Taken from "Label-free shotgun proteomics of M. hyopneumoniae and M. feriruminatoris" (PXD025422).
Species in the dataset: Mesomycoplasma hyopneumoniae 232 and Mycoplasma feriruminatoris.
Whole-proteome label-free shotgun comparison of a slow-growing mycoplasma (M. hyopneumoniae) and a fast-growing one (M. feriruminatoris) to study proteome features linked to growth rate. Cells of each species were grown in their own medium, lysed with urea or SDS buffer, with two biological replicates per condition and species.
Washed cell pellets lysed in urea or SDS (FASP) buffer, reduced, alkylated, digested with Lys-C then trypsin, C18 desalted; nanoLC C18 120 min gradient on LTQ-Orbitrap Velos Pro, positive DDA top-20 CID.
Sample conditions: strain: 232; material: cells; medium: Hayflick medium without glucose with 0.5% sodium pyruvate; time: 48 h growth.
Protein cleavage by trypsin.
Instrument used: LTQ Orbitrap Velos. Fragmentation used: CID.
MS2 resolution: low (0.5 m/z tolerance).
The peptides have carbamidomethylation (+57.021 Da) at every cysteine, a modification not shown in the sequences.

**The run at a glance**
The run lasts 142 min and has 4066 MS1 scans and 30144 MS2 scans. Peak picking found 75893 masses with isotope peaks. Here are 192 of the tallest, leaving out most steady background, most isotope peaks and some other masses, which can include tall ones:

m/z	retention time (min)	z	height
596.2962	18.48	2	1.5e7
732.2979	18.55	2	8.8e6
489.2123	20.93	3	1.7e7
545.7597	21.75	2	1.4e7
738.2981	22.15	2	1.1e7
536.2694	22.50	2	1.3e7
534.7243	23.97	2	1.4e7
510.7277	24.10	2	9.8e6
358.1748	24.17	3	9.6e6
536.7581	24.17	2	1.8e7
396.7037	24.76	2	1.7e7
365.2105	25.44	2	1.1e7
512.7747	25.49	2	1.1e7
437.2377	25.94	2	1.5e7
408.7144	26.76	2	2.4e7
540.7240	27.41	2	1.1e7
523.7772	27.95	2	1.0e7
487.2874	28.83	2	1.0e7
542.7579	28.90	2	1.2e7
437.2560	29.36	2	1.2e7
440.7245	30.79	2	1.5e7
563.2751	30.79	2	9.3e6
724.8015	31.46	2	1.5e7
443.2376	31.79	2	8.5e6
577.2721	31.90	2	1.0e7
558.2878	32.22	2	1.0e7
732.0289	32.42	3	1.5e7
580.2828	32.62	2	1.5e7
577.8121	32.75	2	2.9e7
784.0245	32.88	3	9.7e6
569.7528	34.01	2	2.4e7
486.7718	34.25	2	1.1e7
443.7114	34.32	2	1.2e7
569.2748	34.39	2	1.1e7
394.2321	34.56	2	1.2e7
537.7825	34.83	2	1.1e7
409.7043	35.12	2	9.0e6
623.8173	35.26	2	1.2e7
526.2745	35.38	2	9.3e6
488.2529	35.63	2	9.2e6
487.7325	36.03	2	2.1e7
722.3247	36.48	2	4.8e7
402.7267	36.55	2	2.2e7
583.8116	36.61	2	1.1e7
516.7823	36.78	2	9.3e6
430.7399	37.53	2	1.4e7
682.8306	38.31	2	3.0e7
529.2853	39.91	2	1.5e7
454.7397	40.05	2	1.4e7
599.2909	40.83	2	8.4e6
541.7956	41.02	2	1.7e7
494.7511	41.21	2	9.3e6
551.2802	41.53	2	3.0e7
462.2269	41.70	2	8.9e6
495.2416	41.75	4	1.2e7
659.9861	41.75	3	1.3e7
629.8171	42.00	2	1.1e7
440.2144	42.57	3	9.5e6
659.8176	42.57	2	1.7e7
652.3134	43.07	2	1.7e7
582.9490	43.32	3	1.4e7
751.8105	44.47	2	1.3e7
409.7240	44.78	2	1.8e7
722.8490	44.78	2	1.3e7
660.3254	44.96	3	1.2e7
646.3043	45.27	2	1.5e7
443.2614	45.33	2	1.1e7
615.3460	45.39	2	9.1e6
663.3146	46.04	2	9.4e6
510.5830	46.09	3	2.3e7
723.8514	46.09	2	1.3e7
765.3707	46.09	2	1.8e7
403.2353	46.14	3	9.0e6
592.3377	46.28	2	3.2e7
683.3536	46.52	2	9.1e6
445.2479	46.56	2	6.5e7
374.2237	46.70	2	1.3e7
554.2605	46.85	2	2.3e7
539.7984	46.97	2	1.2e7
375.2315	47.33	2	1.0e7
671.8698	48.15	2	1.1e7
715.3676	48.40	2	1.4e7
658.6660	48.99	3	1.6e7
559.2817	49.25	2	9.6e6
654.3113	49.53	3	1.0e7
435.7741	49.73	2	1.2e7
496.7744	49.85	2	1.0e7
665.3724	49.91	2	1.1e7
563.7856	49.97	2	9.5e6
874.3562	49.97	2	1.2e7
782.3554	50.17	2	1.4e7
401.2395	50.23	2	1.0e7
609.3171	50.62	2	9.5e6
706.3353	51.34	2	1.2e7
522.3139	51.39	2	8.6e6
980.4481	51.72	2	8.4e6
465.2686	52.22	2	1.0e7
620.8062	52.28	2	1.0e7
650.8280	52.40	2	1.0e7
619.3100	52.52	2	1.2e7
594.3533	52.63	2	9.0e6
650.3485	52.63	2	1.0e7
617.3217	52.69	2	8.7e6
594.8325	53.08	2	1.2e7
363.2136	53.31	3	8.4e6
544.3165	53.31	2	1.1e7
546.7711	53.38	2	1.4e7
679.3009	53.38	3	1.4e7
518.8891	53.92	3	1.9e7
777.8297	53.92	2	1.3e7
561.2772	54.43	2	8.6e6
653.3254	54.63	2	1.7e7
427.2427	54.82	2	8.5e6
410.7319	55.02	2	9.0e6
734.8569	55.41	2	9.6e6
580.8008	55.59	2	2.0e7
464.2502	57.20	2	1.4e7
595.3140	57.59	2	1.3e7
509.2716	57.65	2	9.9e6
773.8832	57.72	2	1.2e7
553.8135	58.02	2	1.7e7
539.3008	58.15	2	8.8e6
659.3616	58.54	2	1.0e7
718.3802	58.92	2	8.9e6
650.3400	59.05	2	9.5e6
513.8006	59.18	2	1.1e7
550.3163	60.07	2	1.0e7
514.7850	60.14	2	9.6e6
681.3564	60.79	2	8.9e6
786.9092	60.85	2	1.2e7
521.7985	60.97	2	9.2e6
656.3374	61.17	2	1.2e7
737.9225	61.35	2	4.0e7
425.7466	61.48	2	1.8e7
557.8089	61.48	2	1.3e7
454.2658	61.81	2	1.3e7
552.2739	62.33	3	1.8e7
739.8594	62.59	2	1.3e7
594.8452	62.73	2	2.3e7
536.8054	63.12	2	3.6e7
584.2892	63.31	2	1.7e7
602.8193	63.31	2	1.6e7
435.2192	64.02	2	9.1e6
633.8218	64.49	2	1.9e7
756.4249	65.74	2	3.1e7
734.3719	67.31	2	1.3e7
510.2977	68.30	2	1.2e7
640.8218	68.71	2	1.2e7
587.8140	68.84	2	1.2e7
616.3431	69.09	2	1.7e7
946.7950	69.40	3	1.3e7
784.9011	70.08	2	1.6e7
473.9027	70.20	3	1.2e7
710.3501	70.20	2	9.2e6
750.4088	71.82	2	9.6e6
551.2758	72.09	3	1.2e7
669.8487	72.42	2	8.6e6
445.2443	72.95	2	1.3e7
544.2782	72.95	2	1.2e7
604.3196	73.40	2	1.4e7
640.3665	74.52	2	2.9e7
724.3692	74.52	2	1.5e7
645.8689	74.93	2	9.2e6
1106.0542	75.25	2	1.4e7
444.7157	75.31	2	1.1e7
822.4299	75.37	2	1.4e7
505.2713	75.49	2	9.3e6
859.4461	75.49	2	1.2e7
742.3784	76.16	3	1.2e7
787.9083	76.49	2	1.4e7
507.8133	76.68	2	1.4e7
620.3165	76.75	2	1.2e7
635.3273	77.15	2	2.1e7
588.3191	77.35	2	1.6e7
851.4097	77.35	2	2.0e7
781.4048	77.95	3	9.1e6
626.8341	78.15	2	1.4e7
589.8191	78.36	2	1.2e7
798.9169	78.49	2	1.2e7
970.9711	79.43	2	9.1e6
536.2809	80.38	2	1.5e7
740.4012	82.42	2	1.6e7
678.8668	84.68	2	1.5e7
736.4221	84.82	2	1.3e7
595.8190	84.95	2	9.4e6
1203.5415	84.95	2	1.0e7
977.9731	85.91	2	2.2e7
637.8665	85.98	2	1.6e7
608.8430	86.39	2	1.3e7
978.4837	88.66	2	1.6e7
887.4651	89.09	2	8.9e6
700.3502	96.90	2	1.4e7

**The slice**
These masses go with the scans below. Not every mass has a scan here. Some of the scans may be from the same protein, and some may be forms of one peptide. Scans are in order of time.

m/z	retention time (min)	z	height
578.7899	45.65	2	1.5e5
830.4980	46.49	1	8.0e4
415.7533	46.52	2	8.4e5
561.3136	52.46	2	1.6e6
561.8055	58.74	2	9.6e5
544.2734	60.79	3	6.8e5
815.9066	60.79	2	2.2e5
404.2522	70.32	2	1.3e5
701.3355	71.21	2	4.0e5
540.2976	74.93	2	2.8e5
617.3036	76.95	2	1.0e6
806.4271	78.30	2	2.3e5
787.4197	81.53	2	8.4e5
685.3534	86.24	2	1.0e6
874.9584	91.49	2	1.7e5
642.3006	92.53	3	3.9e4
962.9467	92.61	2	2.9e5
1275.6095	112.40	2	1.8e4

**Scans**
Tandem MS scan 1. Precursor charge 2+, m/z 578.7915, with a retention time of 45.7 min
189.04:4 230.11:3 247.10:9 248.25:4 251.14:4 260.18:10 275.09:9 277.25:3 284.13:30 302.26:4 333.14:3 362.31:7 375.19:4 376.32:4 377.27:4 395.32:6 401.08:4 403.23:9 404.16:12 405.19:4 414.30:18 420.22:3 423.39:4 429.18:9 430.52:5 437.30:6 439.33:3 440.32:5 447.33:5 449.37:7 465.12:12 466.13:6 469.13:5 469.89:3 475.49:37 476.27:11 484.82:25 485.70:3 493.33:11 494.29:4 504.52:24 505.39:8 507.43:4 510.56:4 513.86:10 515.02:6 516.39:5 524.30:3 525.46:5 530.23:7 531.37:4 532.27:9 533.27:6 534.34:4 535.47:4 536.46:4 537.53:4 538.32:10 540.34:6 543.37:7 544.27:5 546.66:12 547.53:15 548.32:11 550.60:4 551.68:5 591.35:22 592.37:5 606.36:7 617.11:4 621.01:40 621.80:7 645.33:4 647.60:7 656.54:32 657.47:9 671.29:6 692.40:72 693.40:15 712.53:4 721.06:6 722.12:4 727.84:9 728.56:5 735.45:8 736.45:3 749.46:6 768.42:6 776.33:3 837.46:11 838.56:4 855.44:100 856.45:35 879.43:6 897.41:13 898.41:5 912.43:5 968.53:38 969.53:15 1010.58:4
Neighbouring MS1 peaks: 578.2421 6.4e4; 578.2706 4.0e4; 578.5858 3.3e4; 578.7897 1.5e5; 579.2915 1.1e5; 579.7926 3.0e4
Fragment annotation: y2 (260.18), y3 (375.19), y5 (591.35), y6 (692.40), y7 (855.44), y8 (968.53), y8 2+ (484.82), b2 (189.04), b3 (302.26), b4 (465.12), b8 (897.41), b9 (1010.58), y7-H2O (837.46), b3-H2O (284.13), b4-H2O (447.33), b8-H2O (879.43), a4 (437.30), a5 (538.32), y5 13C (592.37), y6 13C (693.40), y7-H2O 13C (838.56), y7 13C (856.45), b8 13C (898.41), y8 13C (969.53)
Proposed peptides: {"STIYTSEDLK": "very strong"}

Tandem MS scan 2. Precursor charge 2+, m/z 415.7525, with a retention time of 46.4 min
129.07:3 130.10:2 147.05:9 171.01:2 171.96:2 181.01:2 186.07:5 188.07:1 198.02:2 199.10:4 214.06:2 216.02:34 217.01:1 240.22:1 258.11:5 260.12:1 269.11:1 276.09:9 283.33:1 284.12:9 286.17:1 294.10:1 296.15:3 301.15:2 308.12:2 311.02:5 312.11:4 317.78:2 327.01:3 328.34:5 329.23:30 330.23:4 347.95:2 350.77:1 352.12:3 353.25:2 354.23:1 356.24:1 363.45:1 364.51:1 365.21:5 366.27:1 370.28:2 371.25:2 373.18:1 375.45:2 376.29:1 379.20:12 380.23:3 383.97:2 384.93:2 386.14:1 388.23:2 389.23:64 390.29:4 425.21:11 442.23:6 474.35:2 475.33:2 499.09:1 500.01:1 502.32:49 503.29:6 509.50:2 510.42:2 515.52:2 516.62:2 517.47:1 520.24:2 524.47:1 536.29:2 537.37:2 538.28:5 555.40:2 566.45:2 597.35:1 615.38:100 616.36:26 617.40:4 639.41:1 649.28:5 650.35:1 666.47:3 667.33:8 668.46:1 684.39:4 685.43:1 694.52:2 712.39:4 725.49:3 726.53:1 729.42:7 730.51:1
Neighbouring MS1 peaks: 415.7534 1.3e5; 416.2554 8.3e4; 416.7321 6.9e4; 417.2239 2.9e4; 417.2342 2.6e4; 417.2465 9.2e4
Fragment annotation: y1 (147.05), y2 (276.09), y3 (389.23), y4 (502.32), y5 (615.38), y6 (729.42), y6 2+ (365.21), b2 (216.02), b3 (329.23), b4 (442.23), b5 (555.40), b6 (684.39), y1-H2O (129.07), y2-H2O (258.11), y3-H2O (371.25), y6-NH3 (712.39), b2-NH3 (199.10), b4-NH3 (425.21), b5-NH3 (538.28), b6-NH3 (667.33), a3 (301.15), y3 13C (390.29), y4 13C (503.29), y5 13C (616.36), b6-NH3 13C (668.46), b6 13C (685.43), y6 13C (730.51)
Proposed peptides: {"TNLILEK": "very strong"}

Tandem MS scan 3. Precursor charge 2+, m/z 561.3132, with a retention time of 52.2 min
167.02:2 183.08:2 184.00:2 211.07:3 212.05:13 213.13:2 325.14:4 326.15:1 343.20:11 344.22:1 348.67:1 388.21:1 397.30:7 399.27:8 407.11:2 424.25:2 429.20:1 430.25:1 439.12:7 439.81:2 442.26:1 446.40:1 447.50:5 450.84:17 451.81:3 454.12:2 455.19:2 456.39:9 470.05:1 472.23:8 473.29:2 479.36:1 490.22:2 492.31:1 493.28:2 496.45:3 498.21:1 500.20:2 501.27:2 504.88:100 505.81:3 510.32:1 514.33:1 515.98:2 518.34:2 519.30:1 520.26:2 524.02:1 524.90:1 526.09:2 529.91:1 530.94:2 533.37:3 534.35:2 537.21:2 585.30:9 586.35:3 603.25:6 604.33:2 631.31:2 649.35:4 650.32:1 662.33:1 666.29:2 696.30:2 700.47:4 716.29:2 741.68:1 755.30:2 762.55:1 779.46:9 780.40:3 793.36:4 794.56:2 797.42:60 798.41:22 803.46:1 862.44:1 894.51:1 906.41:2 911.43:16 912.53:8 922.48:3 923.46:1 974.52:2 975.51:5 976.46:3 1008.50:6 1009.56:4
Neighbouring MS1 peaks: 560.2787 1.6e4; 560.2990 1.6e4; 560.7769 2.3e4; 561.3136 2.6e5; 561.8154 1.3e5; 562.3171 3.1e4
Fragment annotation: y3 (343.20), y4 (472.23), y5 (585.30), y6 (700.47), y7 (797.42), y7 2+ (399.27), y8 (911.43), y8 2+ (456.39), y9 (1008.50), y9 2+ (504.88), b2 (211.07), b5 (537.21), b9 (975.51), b5-NH3 (520.26), a2 (183.08), b7 or y7-H2O (779.46), y4 13C (473.29), y5 13C (586.35), y7 13C (798.41), y8 13C (912.53), b9 13C (976.46), y9 13C (1009.56)
Proposed peptides: {"IPNPDLEPVK": "very strong"}

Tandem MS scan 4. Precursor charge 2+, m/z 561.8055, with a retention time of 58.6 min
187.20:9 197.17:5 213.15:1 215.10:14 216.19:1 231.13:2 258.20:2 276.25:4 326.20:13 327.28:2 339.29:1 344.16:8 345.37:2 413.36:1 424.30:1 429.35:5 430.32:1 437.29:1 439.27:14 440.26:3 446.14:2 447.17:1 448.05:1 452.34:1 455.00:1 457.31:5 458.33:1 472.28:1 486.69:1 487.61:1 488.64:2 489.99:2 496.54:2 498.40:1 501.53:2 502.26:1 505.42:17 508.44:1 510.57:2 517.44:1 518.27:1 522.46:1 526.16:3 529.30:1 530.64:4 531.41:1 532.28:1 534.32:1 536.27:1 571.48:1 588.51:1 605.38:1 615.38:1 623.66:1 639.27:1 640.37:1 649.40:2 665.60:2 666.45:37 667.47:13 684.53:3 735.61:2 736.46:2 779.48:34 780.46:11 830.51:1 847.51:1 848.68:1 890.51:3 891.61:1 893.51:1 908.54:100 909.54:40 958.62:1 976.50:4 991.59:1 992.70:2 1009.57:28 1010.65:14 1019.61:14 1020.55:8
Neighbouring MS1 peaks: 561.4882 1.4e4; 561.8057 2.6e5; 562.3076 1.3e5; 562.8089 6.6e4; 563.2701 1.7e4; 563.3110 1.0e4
Fragment annotation: y2 (276.25), y3 (439.27), y5 (666.45), y6 (779.48), y7 (908.54), y8 (1009.57), y8 2+ (505.42), b2 (215.10), b3 (344.16), b4 (457.31), b6 (684.53), b8 (976.50), y2-H2O (258.20), y7-H2O (890.51), b2-H2O (197.17), b3-H2O (326.20), a2 (187.20), a4 (429.35), y3 13C (440.26), b4 13C (458.33), y5 13C (667.47), y6 13C (780.46), y7-H2O 13C (891.61), y7 13C (909.54), y8 13C (1010.65)
Proposed peptides: {"ITEINLYEK": "very strong"}

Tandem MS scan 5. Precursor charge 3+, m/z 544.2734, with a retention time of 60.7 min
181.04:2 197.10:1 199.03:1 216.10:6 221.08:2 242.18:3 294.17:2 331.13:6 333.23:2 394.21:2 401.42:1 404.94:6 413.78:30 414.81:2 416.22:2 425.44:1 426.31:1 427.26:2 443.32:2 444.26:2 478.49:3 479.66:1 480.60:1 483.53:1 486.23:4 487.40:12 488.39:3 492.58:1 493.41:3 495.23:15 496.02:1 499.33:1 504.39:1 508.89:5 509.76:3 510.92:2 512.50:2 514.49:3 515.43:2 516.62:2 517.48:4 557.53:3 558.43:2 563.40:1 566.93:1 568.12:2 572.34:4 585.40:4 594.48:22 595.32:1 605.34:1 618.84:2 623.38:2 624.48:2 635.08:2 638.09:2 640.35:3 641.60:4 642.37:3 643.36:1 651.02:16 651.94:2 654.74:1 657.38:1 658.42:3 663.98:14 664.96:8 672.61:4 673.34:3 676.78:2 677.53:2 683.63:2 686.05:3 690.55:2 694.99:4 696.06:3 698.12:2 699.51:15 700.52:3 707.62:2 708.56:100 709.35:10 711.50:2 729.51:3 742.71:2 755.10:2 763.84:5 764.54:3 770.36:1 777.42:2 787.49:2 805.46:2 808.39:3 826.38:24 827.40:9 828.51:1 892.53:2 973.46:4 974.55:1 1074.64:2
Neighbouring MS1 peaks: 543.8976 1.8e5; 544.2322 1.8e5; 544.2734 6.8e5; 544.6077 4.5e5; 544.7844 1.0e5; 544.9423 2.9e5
Fragment annotation: y6 (729.51), y7 (826.38), y7 2+ (413.78), y8 (973.46), y8 2+ (487.40), y9 (1074.64), y10 2+ (594.48), y11 2+ (651.02), y12 2+ (708.56), b2 (216.10), b3 (331.13), b4 (444.26), b6 (658.42), b9 2+ (495.23), y12-H2O 2+ (699.51), b4-NH3 (427.26), b6-H2O (640.35), y7 13C (827.40), y8 13C (974.55)
Proposed peptides: {"SQDLLTFPSQEHTK": "very strong"}

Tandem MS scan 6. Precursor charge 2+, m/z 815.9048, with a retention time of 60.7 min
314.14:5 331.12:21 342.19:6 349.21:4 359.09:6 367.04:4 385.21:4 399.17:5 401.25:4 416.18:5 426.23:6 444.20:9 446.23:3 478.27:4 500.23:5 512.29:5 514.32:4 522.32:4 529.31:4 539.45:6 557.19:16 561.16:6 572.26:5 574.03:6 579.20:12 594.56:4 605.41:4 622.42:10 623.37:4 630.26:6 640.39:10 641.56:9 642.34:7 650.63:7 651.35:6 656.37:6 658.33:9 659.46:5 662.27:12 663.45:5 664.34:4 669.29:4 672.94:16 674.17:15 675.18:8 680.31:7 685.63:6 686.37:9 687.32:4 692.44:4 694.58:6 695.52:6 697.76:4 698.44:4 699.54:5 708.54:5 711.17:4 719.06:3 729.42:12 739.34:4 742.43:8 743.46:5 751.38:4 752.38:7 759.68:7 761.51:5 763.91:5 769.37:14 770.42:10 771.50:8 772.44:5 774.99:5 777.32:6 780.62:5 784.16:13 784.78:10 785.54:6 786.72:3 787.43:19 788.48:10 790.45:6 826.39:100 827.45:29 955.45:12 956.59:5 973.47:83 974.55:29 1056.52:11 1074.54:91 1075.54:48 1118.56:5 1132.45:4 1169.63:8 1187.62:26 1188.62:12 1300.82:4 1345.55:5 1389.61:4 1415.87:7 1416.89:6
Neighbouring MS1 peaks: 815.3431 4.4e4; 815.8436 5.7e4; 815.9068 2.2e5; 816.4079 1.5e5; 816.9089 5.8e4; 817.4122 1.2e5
The same neutral mass as scan 5, at another charge and at about the same time. Recurring here: scan 5's b3, b4, b6, y6, y7, y8 and y9.
Fragment annotation: y3 (385.21), y4 (514.32), y6 (729.42), y7 (826.39), y8 (973.47), y9 (1074.54), y10 (1187.62), b3 (331.12), b4 (444.20), b5 (557.19), b6 (658.33), y8-H2O (955.45), y9-H2O (1056.52), y10-H2O (1169.63), b3-NH3 (314.14), b4-H2O (426.23), b6-H2O (640.39), b7-H2O (787.43), a4 (416.18), a5 (529.31), a6 (630.26), b7-H2O 13C (788.48), y7 13C (827.45), y8-H2O 13C (956.59), y8 13C (974.55), y9 13C (1075.54), y10 13C (1188.62)
Proposed peptides: {"SQDLLTFPSQEHTK": "very strong"}

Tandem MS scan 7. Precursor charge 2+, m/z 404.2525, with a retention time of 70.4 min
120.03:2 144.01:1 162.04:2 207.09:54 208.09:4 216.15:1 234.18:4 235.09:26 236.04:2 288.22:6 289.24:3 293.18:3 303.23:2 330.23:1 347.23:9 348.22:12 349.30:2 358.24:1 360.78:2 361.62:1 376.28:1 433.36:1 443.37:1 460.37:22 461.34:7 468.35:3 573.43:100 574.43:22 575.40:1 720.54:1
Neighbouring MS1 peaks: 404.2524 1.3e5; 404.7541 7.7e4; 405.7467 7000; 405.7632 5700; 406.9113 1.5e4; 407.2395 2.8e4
Fragment annotation: y2 (234.18), y3 (347.23), y4 (460.37), y5 (573.43), b2 (235.09), b3 (348.22), b4 (461.34), b5 (574.43), a2 (207.09), b5 13C (575.40)
Proposed peptides: {"SFLLISK": "moderate", "SFILLSK": "very weak"}
The sequence fits with Ile and with Leu.

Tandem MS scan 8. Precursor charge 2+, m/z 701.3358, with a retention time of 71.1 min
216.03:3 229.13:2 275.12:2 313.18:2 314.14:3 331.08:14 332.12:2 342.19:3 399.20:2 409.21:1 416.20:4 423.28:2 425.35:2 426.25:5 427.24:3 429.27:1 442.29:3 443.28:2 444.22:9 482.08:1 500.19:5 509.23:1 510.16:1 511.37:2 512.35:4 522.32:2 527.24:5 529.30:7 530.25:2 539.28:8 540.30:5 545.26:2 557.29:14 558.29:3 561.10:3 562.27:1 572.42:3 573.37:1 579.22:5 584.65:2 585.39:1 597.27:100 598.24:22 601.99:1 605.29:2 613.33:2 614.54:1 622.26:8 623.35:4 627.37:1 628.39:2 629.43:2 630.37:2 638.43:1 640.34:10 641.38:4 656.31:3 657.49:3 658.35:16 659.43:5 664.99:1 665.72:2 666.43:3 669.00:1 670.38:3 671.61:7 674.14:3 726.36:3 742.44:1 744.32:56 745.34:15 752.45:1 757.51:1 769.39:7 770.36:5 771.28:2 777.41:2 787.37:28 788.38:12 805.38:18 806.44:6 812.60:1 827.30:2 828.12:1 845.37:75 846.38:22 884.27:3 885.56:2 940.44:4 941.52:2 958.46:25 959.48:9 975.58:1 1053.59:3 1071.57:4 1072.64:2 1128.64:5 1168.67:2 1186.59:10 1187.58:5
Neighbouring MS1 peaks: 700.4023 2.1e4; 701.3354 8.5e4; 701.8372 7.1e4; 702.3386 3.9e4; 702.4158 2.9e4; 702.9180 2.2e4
Against scan 6, the neutral mass is about 229.14 Da lighter. The peaks in common include scan 6's b3, b4, b5 and b6. Moved by the same mass: scan 6's y6 to 500.19 (y4 here), y7 to 597.27 (y5 here), y8 to 744.32 (y6 here), y9 to 845.37 (y7 here), y10 to 958.46 (y8 here).
Fragment annotation: y4 (500.19), y5 (597.27), y6 (744.32), y7 (845.37), y8 (958.46), y9 (1071.57), y10 (1186.59), b2 (216.03), b3 (331.08), b4 (444.22), b5 (557.29), b6 (658.35), b7 (805.38), y5-H2O (579.22), y6-H2O (726.36), y7-H2O (827.30), y8-H2O (940.44), y9-H2O (1053.59), b3-NH3 (314.14), b4-H2O (426.25), b5-H2O (539.28), b6-H2O (640.34), b7-H2O (787.37), a4 (416.20), a5 (529.30), a6 (630.37), a7 (777.41), b5 13C (558.29), y5 13C (598.24), b6 13C (659.43), y6 13C (745.34), b7 13C (806.44), y7-H2O 13C (828.12), y7 13C (846.38), y8 13C (959.48), y9 13C (1072.64), y10 13C (1187.58)
Proposed peptides: {"SQDLLTFPSQEH": "very strong"}

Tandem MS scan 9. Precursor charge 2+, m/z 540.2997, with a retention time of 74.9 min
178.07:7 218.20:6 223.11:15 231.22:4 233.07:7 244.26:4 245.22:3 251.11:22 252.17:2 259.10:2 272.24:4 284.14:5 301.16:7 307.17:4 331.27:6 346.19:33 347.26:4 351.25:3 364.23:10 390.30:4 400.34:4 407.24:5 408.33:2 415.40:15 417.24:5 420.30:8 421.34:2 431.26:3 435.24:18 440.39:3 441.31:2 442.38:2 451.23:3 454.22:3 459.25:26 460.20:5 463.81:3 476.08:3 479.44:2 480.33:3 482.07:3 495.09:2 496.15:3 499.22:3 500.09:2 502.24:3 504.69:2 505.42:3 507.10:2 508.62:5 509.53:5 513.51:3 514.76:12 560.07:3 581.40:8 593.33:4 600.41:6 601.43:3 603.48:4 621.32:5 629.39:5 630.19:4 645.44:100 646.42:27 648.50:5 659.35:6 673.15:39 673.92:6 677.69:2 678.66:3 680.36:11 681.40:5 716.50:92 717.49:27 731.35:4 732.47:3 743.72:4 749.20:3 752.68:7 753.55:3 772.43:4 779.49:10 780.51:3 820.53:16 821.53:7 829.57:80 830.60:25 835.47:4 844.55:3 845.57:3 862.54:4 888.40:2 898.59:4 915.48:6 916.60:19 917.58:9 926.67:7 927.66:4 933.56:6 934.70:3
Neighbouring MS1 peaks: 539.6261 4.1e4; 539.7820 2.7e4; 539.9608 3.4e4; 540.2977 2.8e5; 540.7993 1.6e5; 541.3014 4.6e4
Fragment annotation: y2 (218.20), y3 (331.27), y4 (459.25), y5 (645.44), y6 (716.50), y7 (829.57), y7 2+ (415.40), y8 (916.60), b2 (251.11), b3 (364.23), b4 (435.24), b5 (621.32), b7 (862.54), b8 (933.56), y8-H2O (898.59), b2-H2O (233.07), b3-H2O (346.19), b4-H2O (417.24), b7-H2O (844.55), b8-H2O (915.48), a2 (223.11), y4 13C (460.20), y5 13C (646.42), y6 13C (717.49), y7 13C (830.60), y8 13C (917.58), b8 13C (934.70)
Proposed peptides: {"YSLAWQLAK": "very strong"}

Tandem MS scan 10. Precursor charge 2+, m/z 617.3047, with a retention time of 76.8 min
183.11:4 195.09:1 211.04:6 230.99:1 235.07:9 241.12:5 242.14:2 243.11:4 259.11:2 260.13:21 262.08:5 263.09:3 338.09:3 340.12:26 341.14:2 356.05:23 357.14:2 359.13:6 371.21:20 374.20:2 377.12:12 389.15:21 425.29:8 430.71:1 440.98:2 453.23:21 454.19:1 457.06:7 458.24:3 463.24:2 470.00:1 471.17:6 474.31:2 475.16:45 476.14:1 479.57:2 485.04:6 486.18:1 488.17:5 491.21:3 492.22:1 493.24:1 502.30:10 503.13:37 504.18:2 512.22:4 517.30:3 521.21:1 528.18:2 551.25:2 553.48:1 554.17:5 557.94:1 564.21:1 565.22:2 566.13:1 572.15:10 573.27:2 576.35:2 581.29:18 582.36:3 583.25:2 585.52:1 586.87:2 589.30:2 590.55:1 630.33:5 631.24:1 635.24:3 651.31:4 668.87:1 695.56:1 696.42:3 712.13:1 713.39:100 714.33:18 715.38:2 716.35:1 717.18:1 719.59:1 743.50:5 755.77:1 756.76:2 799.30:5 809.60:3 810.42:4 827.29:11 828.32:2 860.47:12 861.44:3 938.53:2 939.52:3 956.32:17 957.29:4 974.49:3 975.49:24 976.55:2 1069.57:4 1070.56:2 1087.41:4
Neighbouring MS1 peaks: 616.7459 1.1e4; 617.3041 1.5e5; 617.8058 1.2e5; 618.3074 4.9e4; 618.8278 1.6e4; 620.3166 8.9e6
Fragment annotation: y2 (260.13), y3 (389.15), y4 (502.30), y6 (713.39), y7 (860.47), y8 (975.49), b5 (635.24), b8 (974.49), y2-NH3 (243.11), y3-H2O (371.21), y5-H2O (581.29), y6-NH3 (696.42), b2-H2O (241.12), b3-H2O (356.05), b4-H2O (503.13), b7-H2O (827.29), b8-H2O (956.32), b9-H2O (1069.57), b3-H2O 13C (357.14), b4-H2O 13C (504.18), y6 13C (714.33), y7 13C (861.44), y8 13C (976.55)
Proposed peptides: {"EEDFNPLELK": "very strong"}

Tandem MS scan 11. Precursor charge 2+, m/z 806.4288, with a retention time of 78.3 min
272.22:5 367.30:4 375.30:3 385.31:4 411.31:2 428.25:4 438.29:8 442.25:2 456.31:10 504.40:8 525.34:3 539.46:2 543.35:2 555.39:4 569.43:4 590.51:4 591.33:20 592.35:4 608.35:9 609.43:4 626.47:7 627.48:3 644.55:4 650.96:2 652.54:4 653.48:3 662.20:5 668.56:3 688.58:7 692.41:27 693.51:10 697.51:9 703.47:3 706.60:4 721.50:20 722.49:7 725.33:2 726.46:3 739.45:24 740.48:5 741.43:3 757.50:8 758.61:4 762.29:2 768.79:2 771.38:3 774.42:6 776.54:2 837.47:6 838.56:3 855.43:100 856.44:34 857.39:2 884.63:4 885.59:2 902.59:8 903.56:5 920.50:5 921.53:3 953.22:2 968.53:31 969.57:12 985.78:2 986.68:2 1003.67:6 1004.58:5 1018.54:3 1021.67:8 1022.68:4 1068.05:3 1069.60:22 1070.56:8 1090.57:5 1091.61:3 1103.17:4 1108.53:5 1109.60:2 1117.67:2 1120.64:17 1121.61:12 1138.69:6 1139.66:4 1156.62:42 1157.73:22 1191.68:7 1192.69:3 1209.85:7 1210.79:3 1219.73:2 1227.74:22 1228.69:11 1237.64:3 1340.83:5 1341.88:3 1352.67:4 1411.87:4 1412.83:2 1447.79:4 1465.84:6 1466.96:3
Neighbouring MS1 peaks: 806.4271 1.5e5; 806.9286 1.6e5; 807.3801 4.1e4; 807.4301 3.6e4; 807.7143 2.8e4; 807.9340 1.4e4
Relative to scan 1, this peptide measures about 455.27 Da heavier. Recurring here: scan 1's y3, y5, y6, y7 and y8. Shifted by that mass: that scan's b2 to 644.55 (b7 here), b3 to 757.50 (b8 here), b4 to 920.50 (b9 here), b8 to 1352.67 (b13 here), b9 to 1465.84 (b14 here).
Fragment annotation: y3 (375.30), y4 (504.40), y5 (591.33), y6 (692.41), y7 (855.43), y8 (968.53), y9 (1069.60), y10 (1156.62), y11 (1227.74), y12 (1340.83), y13 (1411.87), b3 (272.22), b4 (385.31), b5 (456.31), b6 (543.35), b7 (644.55), b8 (757.50), b9 (920.50), b10 (1021.67), b12 (1237.64), b13 (1352.67), b14 (1465.84), y7-H2O (837.47), y10-H2O (1138.69), y13-H2O 2+ (697.51), b4-H2O (367.30), b5-H2O (438.29), b6-H2O (525.34), b7-H2O (626.47), b8-H2O (739.45), b9-H2O (902.59), b10-H2O (1003.67), b11-H2O (1090.57), b12-H2O (1219.73), b14-H2O (1447.79), y5 13C (592.35), b7-H2O 13C (627.48), y6 13C (693.51), b8-H2O 13C (740.48), b8 13C (758.61), y7-H2O 13C (838.56), y7 13C (856.44), b9-H2O 13C (903.56), b9 13C (921.53), y8 13C (969.57), b10-H2O 13C (1004.58), b10 13C (1022.68), y9 13C (1070.56), b11-H2O 13C (1091.61), y10 13C (1157.73), y11 13C (1228.69), y12 13C (1341.88), y13 13C (1412.83), b14 13C (1466.96)
Proposed peptides: {"SLALASTIYTSEDLK": "very strong"}

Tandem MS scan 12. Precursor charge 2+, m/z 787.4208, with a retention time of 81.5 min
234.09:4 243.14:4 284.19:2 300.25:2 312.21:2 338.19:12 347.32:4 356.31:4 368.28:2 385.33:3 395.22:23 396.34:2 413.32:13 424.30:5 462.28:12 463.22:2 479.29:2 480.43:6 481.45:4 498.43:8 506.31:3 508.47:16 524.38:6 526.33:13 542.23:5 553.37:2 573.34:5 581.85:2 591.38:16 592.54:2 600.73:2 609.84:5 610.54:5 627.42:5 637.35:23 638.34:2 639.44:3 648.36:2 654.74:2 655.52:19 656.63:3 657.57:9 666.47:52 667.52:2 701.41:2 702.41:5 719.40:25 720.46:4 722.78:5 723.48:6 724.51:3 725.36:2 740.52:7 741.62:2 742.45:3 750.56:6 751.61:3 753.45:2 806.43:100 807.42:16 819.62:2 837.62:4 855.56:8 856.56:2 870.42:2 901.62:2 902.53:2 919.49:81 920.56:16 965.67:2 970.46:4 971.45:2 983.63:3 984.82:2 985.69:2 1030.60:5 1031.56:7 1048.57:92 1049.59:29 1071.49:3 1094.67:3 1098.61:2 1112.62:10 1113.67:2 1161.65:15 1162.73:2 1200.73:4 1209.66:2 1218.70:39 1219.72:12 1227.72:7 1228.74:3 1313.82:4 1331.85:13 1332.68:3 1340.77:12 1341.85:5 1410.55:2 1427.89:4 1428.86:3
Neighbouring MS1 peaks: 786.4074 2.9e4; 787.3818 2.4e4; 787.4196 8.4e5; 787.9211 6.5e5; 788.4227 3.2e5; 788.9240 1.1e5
Fragment annotation: y2 (234.09), y3 (347.32), y4 (462.28), y5 (591.38), y6 (719.40), y7 (806.43), y8 (919.49), y9 (1048.57), y10 (1161.65), y11 (1218.70), y11 2+ (609.84), y12 (1331.85), y12 2+ (666.47), b2 (243.14), b3 (356.31), b4 (413.32), b5 (526.33), b6 (655.52), b8 (855.56), b9 (983.63), b10 (1112.62), b11 (1227.72), b12 (1340.77), y5-H2O (573.34), y6-H2O (701.41), y6-NH3 (702.41), y8-NH3 (902.53), y9-H2O (1030.60), y9-NH3 (1031.56), y11-H2O (1200.73), y12-H2O (1313.82), y12-H2O 2+ (657.57), b3-H2O (338.19), b4-H2O (395.22), b5-H2O (508.47), b6-H2O (637.35), b7-H2O (750.56), b8-H2O (837.62), b10-H2O (1094.67), b11-H2O (1209.66), a4 (385.33), a5 (498.43), a6 (627.42), a7 (740.52), b4-H2O 13C (396.34), y4 13C (463.22), y5 13C (592.54), b6 13C (656.63), y6 13C (720.46), b7-H2O 13C (751.61), y7 13C (807.42), b8 13C (856.56), y8 13C (920.56), b9 13C (984.82), y9 13C (1049.59), b10 13C (1113.67), y10 13C (1162.73), y11 13C (1219.72), b11 13C (1228.74), y12 13C (1332.68), b12 13C (1341.85)
Proposed peptides: {"EILGLELSQEDISK": "very strong"}

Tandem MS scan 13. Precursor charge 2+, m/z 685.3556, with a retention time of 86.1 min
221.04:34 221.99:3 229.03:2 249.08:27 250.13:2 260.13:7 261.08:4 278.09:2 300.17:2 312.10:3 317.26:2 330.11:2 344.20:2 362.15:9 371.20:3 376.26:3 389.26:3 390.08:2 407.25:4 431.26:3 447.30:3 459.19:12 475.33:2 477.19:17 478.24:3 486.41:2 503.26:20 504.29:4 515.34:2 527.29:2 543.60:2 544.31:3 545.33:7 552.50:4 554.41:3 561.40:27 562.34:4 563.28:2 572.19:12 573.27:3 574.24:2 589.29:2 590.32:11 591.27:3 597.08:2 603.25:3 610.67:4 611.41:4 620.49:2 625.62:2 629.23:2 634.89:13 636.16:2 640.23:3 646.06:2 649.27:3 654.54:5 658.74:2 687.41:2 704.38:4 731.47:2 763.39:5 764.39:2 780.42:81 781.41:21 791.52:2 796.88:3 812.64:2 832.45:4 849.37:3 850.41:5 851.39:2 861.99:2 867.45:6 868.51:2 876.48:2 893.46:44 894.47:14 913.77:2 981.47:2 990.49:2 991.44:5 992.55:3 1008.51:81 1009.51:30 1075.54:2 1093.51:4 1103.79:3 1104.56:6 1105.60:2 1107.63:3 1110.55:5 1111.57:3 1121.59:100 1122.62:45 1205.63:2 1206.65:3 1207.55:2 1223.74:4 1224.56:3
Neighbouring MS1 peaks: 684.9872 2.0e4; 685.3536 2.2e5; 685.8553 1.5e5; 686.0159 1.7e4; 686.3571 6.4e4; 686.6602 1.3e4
Fragment annotation: y2 (260.13), y3 (389.26), y4 (503.26), y6 (780.42), y7 (893.46), y8 (1008.51), y9 (1121.59), y9 2+ (561.40), y10 2+ (634.89), b2 (249.08), b3 (362.15), b4 (477.19), b5 (590.32), b6 (704.38), b7 (867.45), b8 (981.47), b9 (1110.55), y3-H2O (371.20), y5-NH3 (649.27), y6-NH3 (763.39), y8-H2O (990.49), y8-NH3 (991.44), y9-NH3 (1104.56), b3-H2O (344.20), b4-H2O (459.19), b5-H2O (572.19), b6-NH3 (687.41), b7-H2O (849.37), b7-NH3 (850.41), b9-NH3 (1093.51), b10-H2O (1205.63), b10-NH3 (1206.65), a2 (221.04), b4 13C (478.24), y4 13C (504.29), b5-H2O 13C (573.27), b5 13C (591.27), y6-NH3 13C (764.39), y6 13C (781.41), b7-NH3 13C (851.39), b7 13C (868.51), y7 13C (894.47), y8-NH3 13C (992.55), y8 13C (1009.51), y9-NH3 13C (1105.60), b9 13C (1111.57), y9 13C (1122.62), b10-NH3 13C (1207.55)
Proposed peptides: {"TFLDLNYNELK": "very strong"}

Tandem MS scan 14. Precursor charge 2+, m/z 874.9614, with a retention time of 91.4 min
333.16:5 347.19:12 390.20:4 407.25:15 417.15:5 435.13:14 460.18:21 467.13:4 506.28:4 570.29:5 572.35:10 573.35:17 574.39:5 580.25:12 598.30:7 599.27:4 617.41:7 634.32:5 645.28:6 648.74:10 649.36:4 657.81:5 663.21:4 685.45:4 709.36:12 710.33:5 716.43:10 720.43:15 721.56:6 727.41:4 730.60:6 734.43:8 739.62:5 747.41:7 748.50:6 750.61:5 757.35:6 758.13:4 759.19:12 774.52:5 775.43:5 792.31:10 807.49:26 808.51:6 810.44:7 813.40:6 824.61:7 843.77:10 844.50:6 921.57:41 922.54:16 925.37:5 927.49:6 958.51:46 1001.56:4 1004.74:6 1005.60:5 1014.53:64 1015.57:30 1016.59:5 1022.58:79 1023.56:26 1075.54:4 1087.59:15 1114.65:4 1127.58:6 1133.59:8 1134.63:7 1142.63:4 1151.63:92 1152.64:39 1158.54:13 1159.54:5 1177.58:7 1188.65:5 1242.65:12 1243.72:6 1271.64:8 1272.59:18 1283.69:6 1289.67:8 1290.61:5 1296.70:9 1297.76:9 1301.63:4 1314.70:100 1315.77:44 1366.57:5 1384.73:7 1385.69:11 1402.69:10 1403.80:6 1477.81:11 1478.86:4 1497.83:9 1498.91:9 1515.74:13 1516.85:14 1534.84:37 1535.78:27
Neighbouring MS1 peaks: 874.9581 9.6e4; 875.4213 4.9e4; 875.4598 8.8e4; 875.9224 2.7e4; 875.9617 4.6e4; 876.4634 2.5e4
Fragment annotation: y3 (347.19), y4 (460.18), y5 (573.35), y6 (720.43), y7 (807.49), y8 (921.57), y9 (1022.58), y10 (1151.63), y11 (1314.70), y11 2+ (657.81), y12 (1477.81), y13 (1534.84), y14 2+ (824.61), b4 (435.13), b5 (598.30), b6 (727.41), b11 (1289.67), b12 (1402.69), b13 (1515.74), y10-H2O (1133.59), y11-H2O (1296.70), y13-H2O (1516.85), b4-H2O (417.15), b5-H2O (580.25), b6-H2O (709.36), b7-H2O (810.44), b8-NH3 (925.37), b10-H2O (1158.54), b11-H2O (1271.64), b11-NH3 (1272.59), b12-H2O (1384.73), b12-NH3 (1385.69), b13-H2O (1497.83), a4 (407.25), a5 (570.29), y5 13C (574.39), y6 13C (721.56), y7 13C (808.51), y8 13C (922.54), y9 13C (1023.56), y10 13C (1152.64), b11 13C (1290.61), y11 13C (1315.77), b12 13C (1403.80), y12 13C (1478.86), y13 13C (1535.78)
Proposed peptides: {"TLGYYETNSFLLISK": "very strong"}

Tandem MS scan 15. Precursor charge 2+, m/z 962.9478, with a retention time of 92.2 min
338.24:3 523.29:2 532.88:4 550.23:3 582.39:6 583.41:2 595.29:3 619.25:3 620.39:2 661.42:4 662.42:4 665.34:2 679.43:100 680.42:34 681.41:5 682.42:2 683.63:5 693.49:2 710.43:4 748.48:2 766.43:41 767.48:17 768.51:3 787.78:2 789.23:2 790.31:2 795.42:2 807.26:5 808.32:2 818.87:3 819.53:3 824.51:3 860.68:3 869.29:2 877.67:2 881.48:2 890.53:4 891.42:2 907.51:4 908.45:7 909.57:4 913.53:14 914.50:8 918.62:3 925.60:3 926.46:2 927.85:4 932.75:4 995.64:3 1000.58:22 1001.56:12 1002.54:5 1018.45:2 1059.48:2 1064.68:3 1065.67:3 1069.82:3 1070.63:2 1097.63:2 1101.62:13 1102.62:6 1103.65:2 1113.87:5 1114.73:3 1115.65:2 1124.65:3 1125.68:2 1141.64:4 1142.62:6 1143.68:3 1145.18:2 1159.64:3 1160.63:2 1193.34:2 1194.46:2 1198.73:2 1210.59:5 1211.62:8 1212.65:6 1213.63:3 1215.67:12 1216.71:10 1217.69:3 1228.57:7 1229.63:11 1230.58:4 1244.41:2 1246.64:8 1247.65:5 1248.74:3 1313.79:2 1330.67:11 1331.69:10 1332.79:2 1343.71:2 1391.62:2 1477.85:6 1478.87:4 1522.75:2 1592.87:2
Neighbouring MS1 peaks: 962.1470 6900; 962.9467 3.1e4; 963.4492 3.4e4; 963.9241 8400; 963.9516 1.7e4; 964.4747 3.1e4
Fragment annotation: y2 (338.24), y4 (582.39), y5 (679.43), y6 (766.43), y7 (913.53), y8 (1000.58), y9 (1101.62), y10 (1215.67), y11 (1330.67), y12 (1477.85), b5 (595.29), b6 (710.43), b7 (824.51), b8 (925.60), b10 (1159.64), b11 (1246.64), b12 (1343.71), y5-H2O (661.42), y6-H2O (748.48), b6-NH3 (693.49), b8-H2O (907.51), b8-NH3 (908.45), b10-H2O (1141.64), b10-NH3 (1142.62), b11-H2O (1228.57), b11-NH3 (1229.63), y4 13C (583.41), y5 13C (680.42), y6 13C (767.48), b8-NH3 13C (909.57), y7 13C (914.50), y8 13C (1001.56), y9 13C (1102.62), b10-NH3 13C (1143.68), b10 13C (1160.63), y10 13C (1216.71), b11-NH3 13C (1230.58), b11 13C (1247.65), y11 13C (1331.69), y12 13C (1478.87)
Proposed peptides: {"IGYNFDNTSFSPPFYR": "very strong"}

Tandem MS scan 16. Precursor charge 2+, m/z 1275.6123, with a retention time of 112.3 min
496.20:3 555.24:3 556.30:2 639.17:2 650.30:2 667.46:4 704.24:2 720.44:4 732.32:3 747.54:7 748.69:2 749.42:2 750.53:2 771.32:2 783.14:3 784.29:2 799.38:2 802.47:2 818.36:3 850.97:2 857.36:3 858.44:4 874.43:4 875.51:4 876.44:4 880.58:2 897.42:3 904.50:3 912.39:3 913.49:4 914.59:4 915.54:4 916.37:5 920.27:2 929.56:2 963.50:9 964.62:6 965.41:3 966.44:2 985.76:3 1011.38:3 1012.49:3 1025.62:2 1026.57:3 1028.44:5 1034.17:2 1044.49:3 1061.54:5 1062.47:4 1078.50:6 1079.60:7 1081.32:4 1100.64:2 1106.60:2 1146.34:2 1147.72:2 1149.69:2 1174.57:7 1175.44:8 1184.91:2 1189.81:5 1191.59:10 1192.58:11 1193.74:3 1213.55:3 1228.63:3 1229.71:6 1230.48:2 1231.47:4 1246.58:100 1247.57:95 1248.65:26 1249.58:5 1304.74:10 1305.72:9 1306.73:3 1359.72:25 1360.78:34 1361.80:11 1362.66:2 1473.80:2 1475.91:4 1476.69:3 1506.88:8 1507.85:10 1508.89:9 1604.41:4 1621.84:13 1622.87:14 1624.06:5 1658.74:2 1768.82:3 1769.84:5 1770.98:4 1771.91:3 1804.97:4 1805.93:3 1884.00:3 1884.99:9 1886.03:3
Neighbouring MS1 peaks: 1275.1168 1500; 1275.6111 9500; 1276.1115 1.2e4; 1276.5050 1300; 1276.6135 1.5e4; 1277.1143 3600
Fragment annotation: y6 (747.54), y7 (876.44), y8 (963.50), y9 (1078.50), y10 (1149.69), y11 (1246.58), y12 (1359.72), y13 (1506.88), y14 (1621.84), y15 (1768.82), y16 (1884.00), b5 (667.46), b7 (929.56), b8 (1044.49), b9 (1191.59), b10 (1304.74), y7-H2O (858.44), y9-NH3 (1061.54), y11-H2O (1228.63), y11-NH3 (1229.71), b5-NH3 (650.30), b7-NH3 (912.39), b8-H2O (1026.57), b9-NH3 (1174.57), y6 13C (748.69), y8 13C (964.62), y9-NH3 13C (1062.47), y11 13C (1247.57), b10 13C (1305.72), y14 13C (1622.87)
Proposed peptides: {"ILYNYDFDFLPADSEFLNPEK": "very strong"}

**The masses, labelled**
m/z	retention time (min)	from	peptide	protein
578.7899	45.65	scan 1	STIYTSEDLK	pheT
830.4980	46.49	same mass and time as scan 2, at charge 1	TNLILEK	pheT
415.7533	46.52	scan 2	TNLILEK	pheT
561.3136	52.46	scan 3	IPNPDLEPVK	pheT
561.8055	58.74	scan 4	ITEINLYEK	pheT
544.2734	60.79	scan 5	SQDLLTFPSQEHTK	pheT
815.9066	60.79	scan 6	SQDLLTFPSQEHTK	pheT
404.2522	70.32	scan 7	SFLLISK (I or L uncertain)	pheT
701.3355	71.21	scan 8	SQDLLTFPSQEH	pheT
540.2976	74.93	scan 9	YSLAWQLAK	pheT
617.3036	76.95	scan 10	EEDFNPLELK	pheT
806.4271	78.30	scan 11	SLALASTIYTSEDLK	pheT
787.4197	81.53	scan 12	EILGLELSQEDISK	pheT
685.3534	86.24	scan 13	TFLDLNYNELK	pheT
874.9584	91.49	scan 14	TLGYYETNSFLLISK	pheT
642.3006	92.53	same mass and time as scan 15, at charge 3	IGYNFDNTSFSPPFYR	pheT
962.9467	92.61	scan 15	IGYNFDNTSFSPPFYR	pheT
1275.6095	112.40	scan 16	ILYNYDFDFLPADSEFLNPEK	pheT

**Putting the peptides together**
- Scans 1, 2, 3, 4, 5, 6, 7, 8, 9, 10, 11, 12, 13, 14, 15 and 16: 15 peptides of Phenylalanine--tRNA ligase beta subunit (pheT, Q601U6, Mesomycoplasma hyopneumoniae). These scans cover residues 389-436, 470-479, 482-520, 523-531, 541-549, 558-572 and 577-597 of its 718 residues.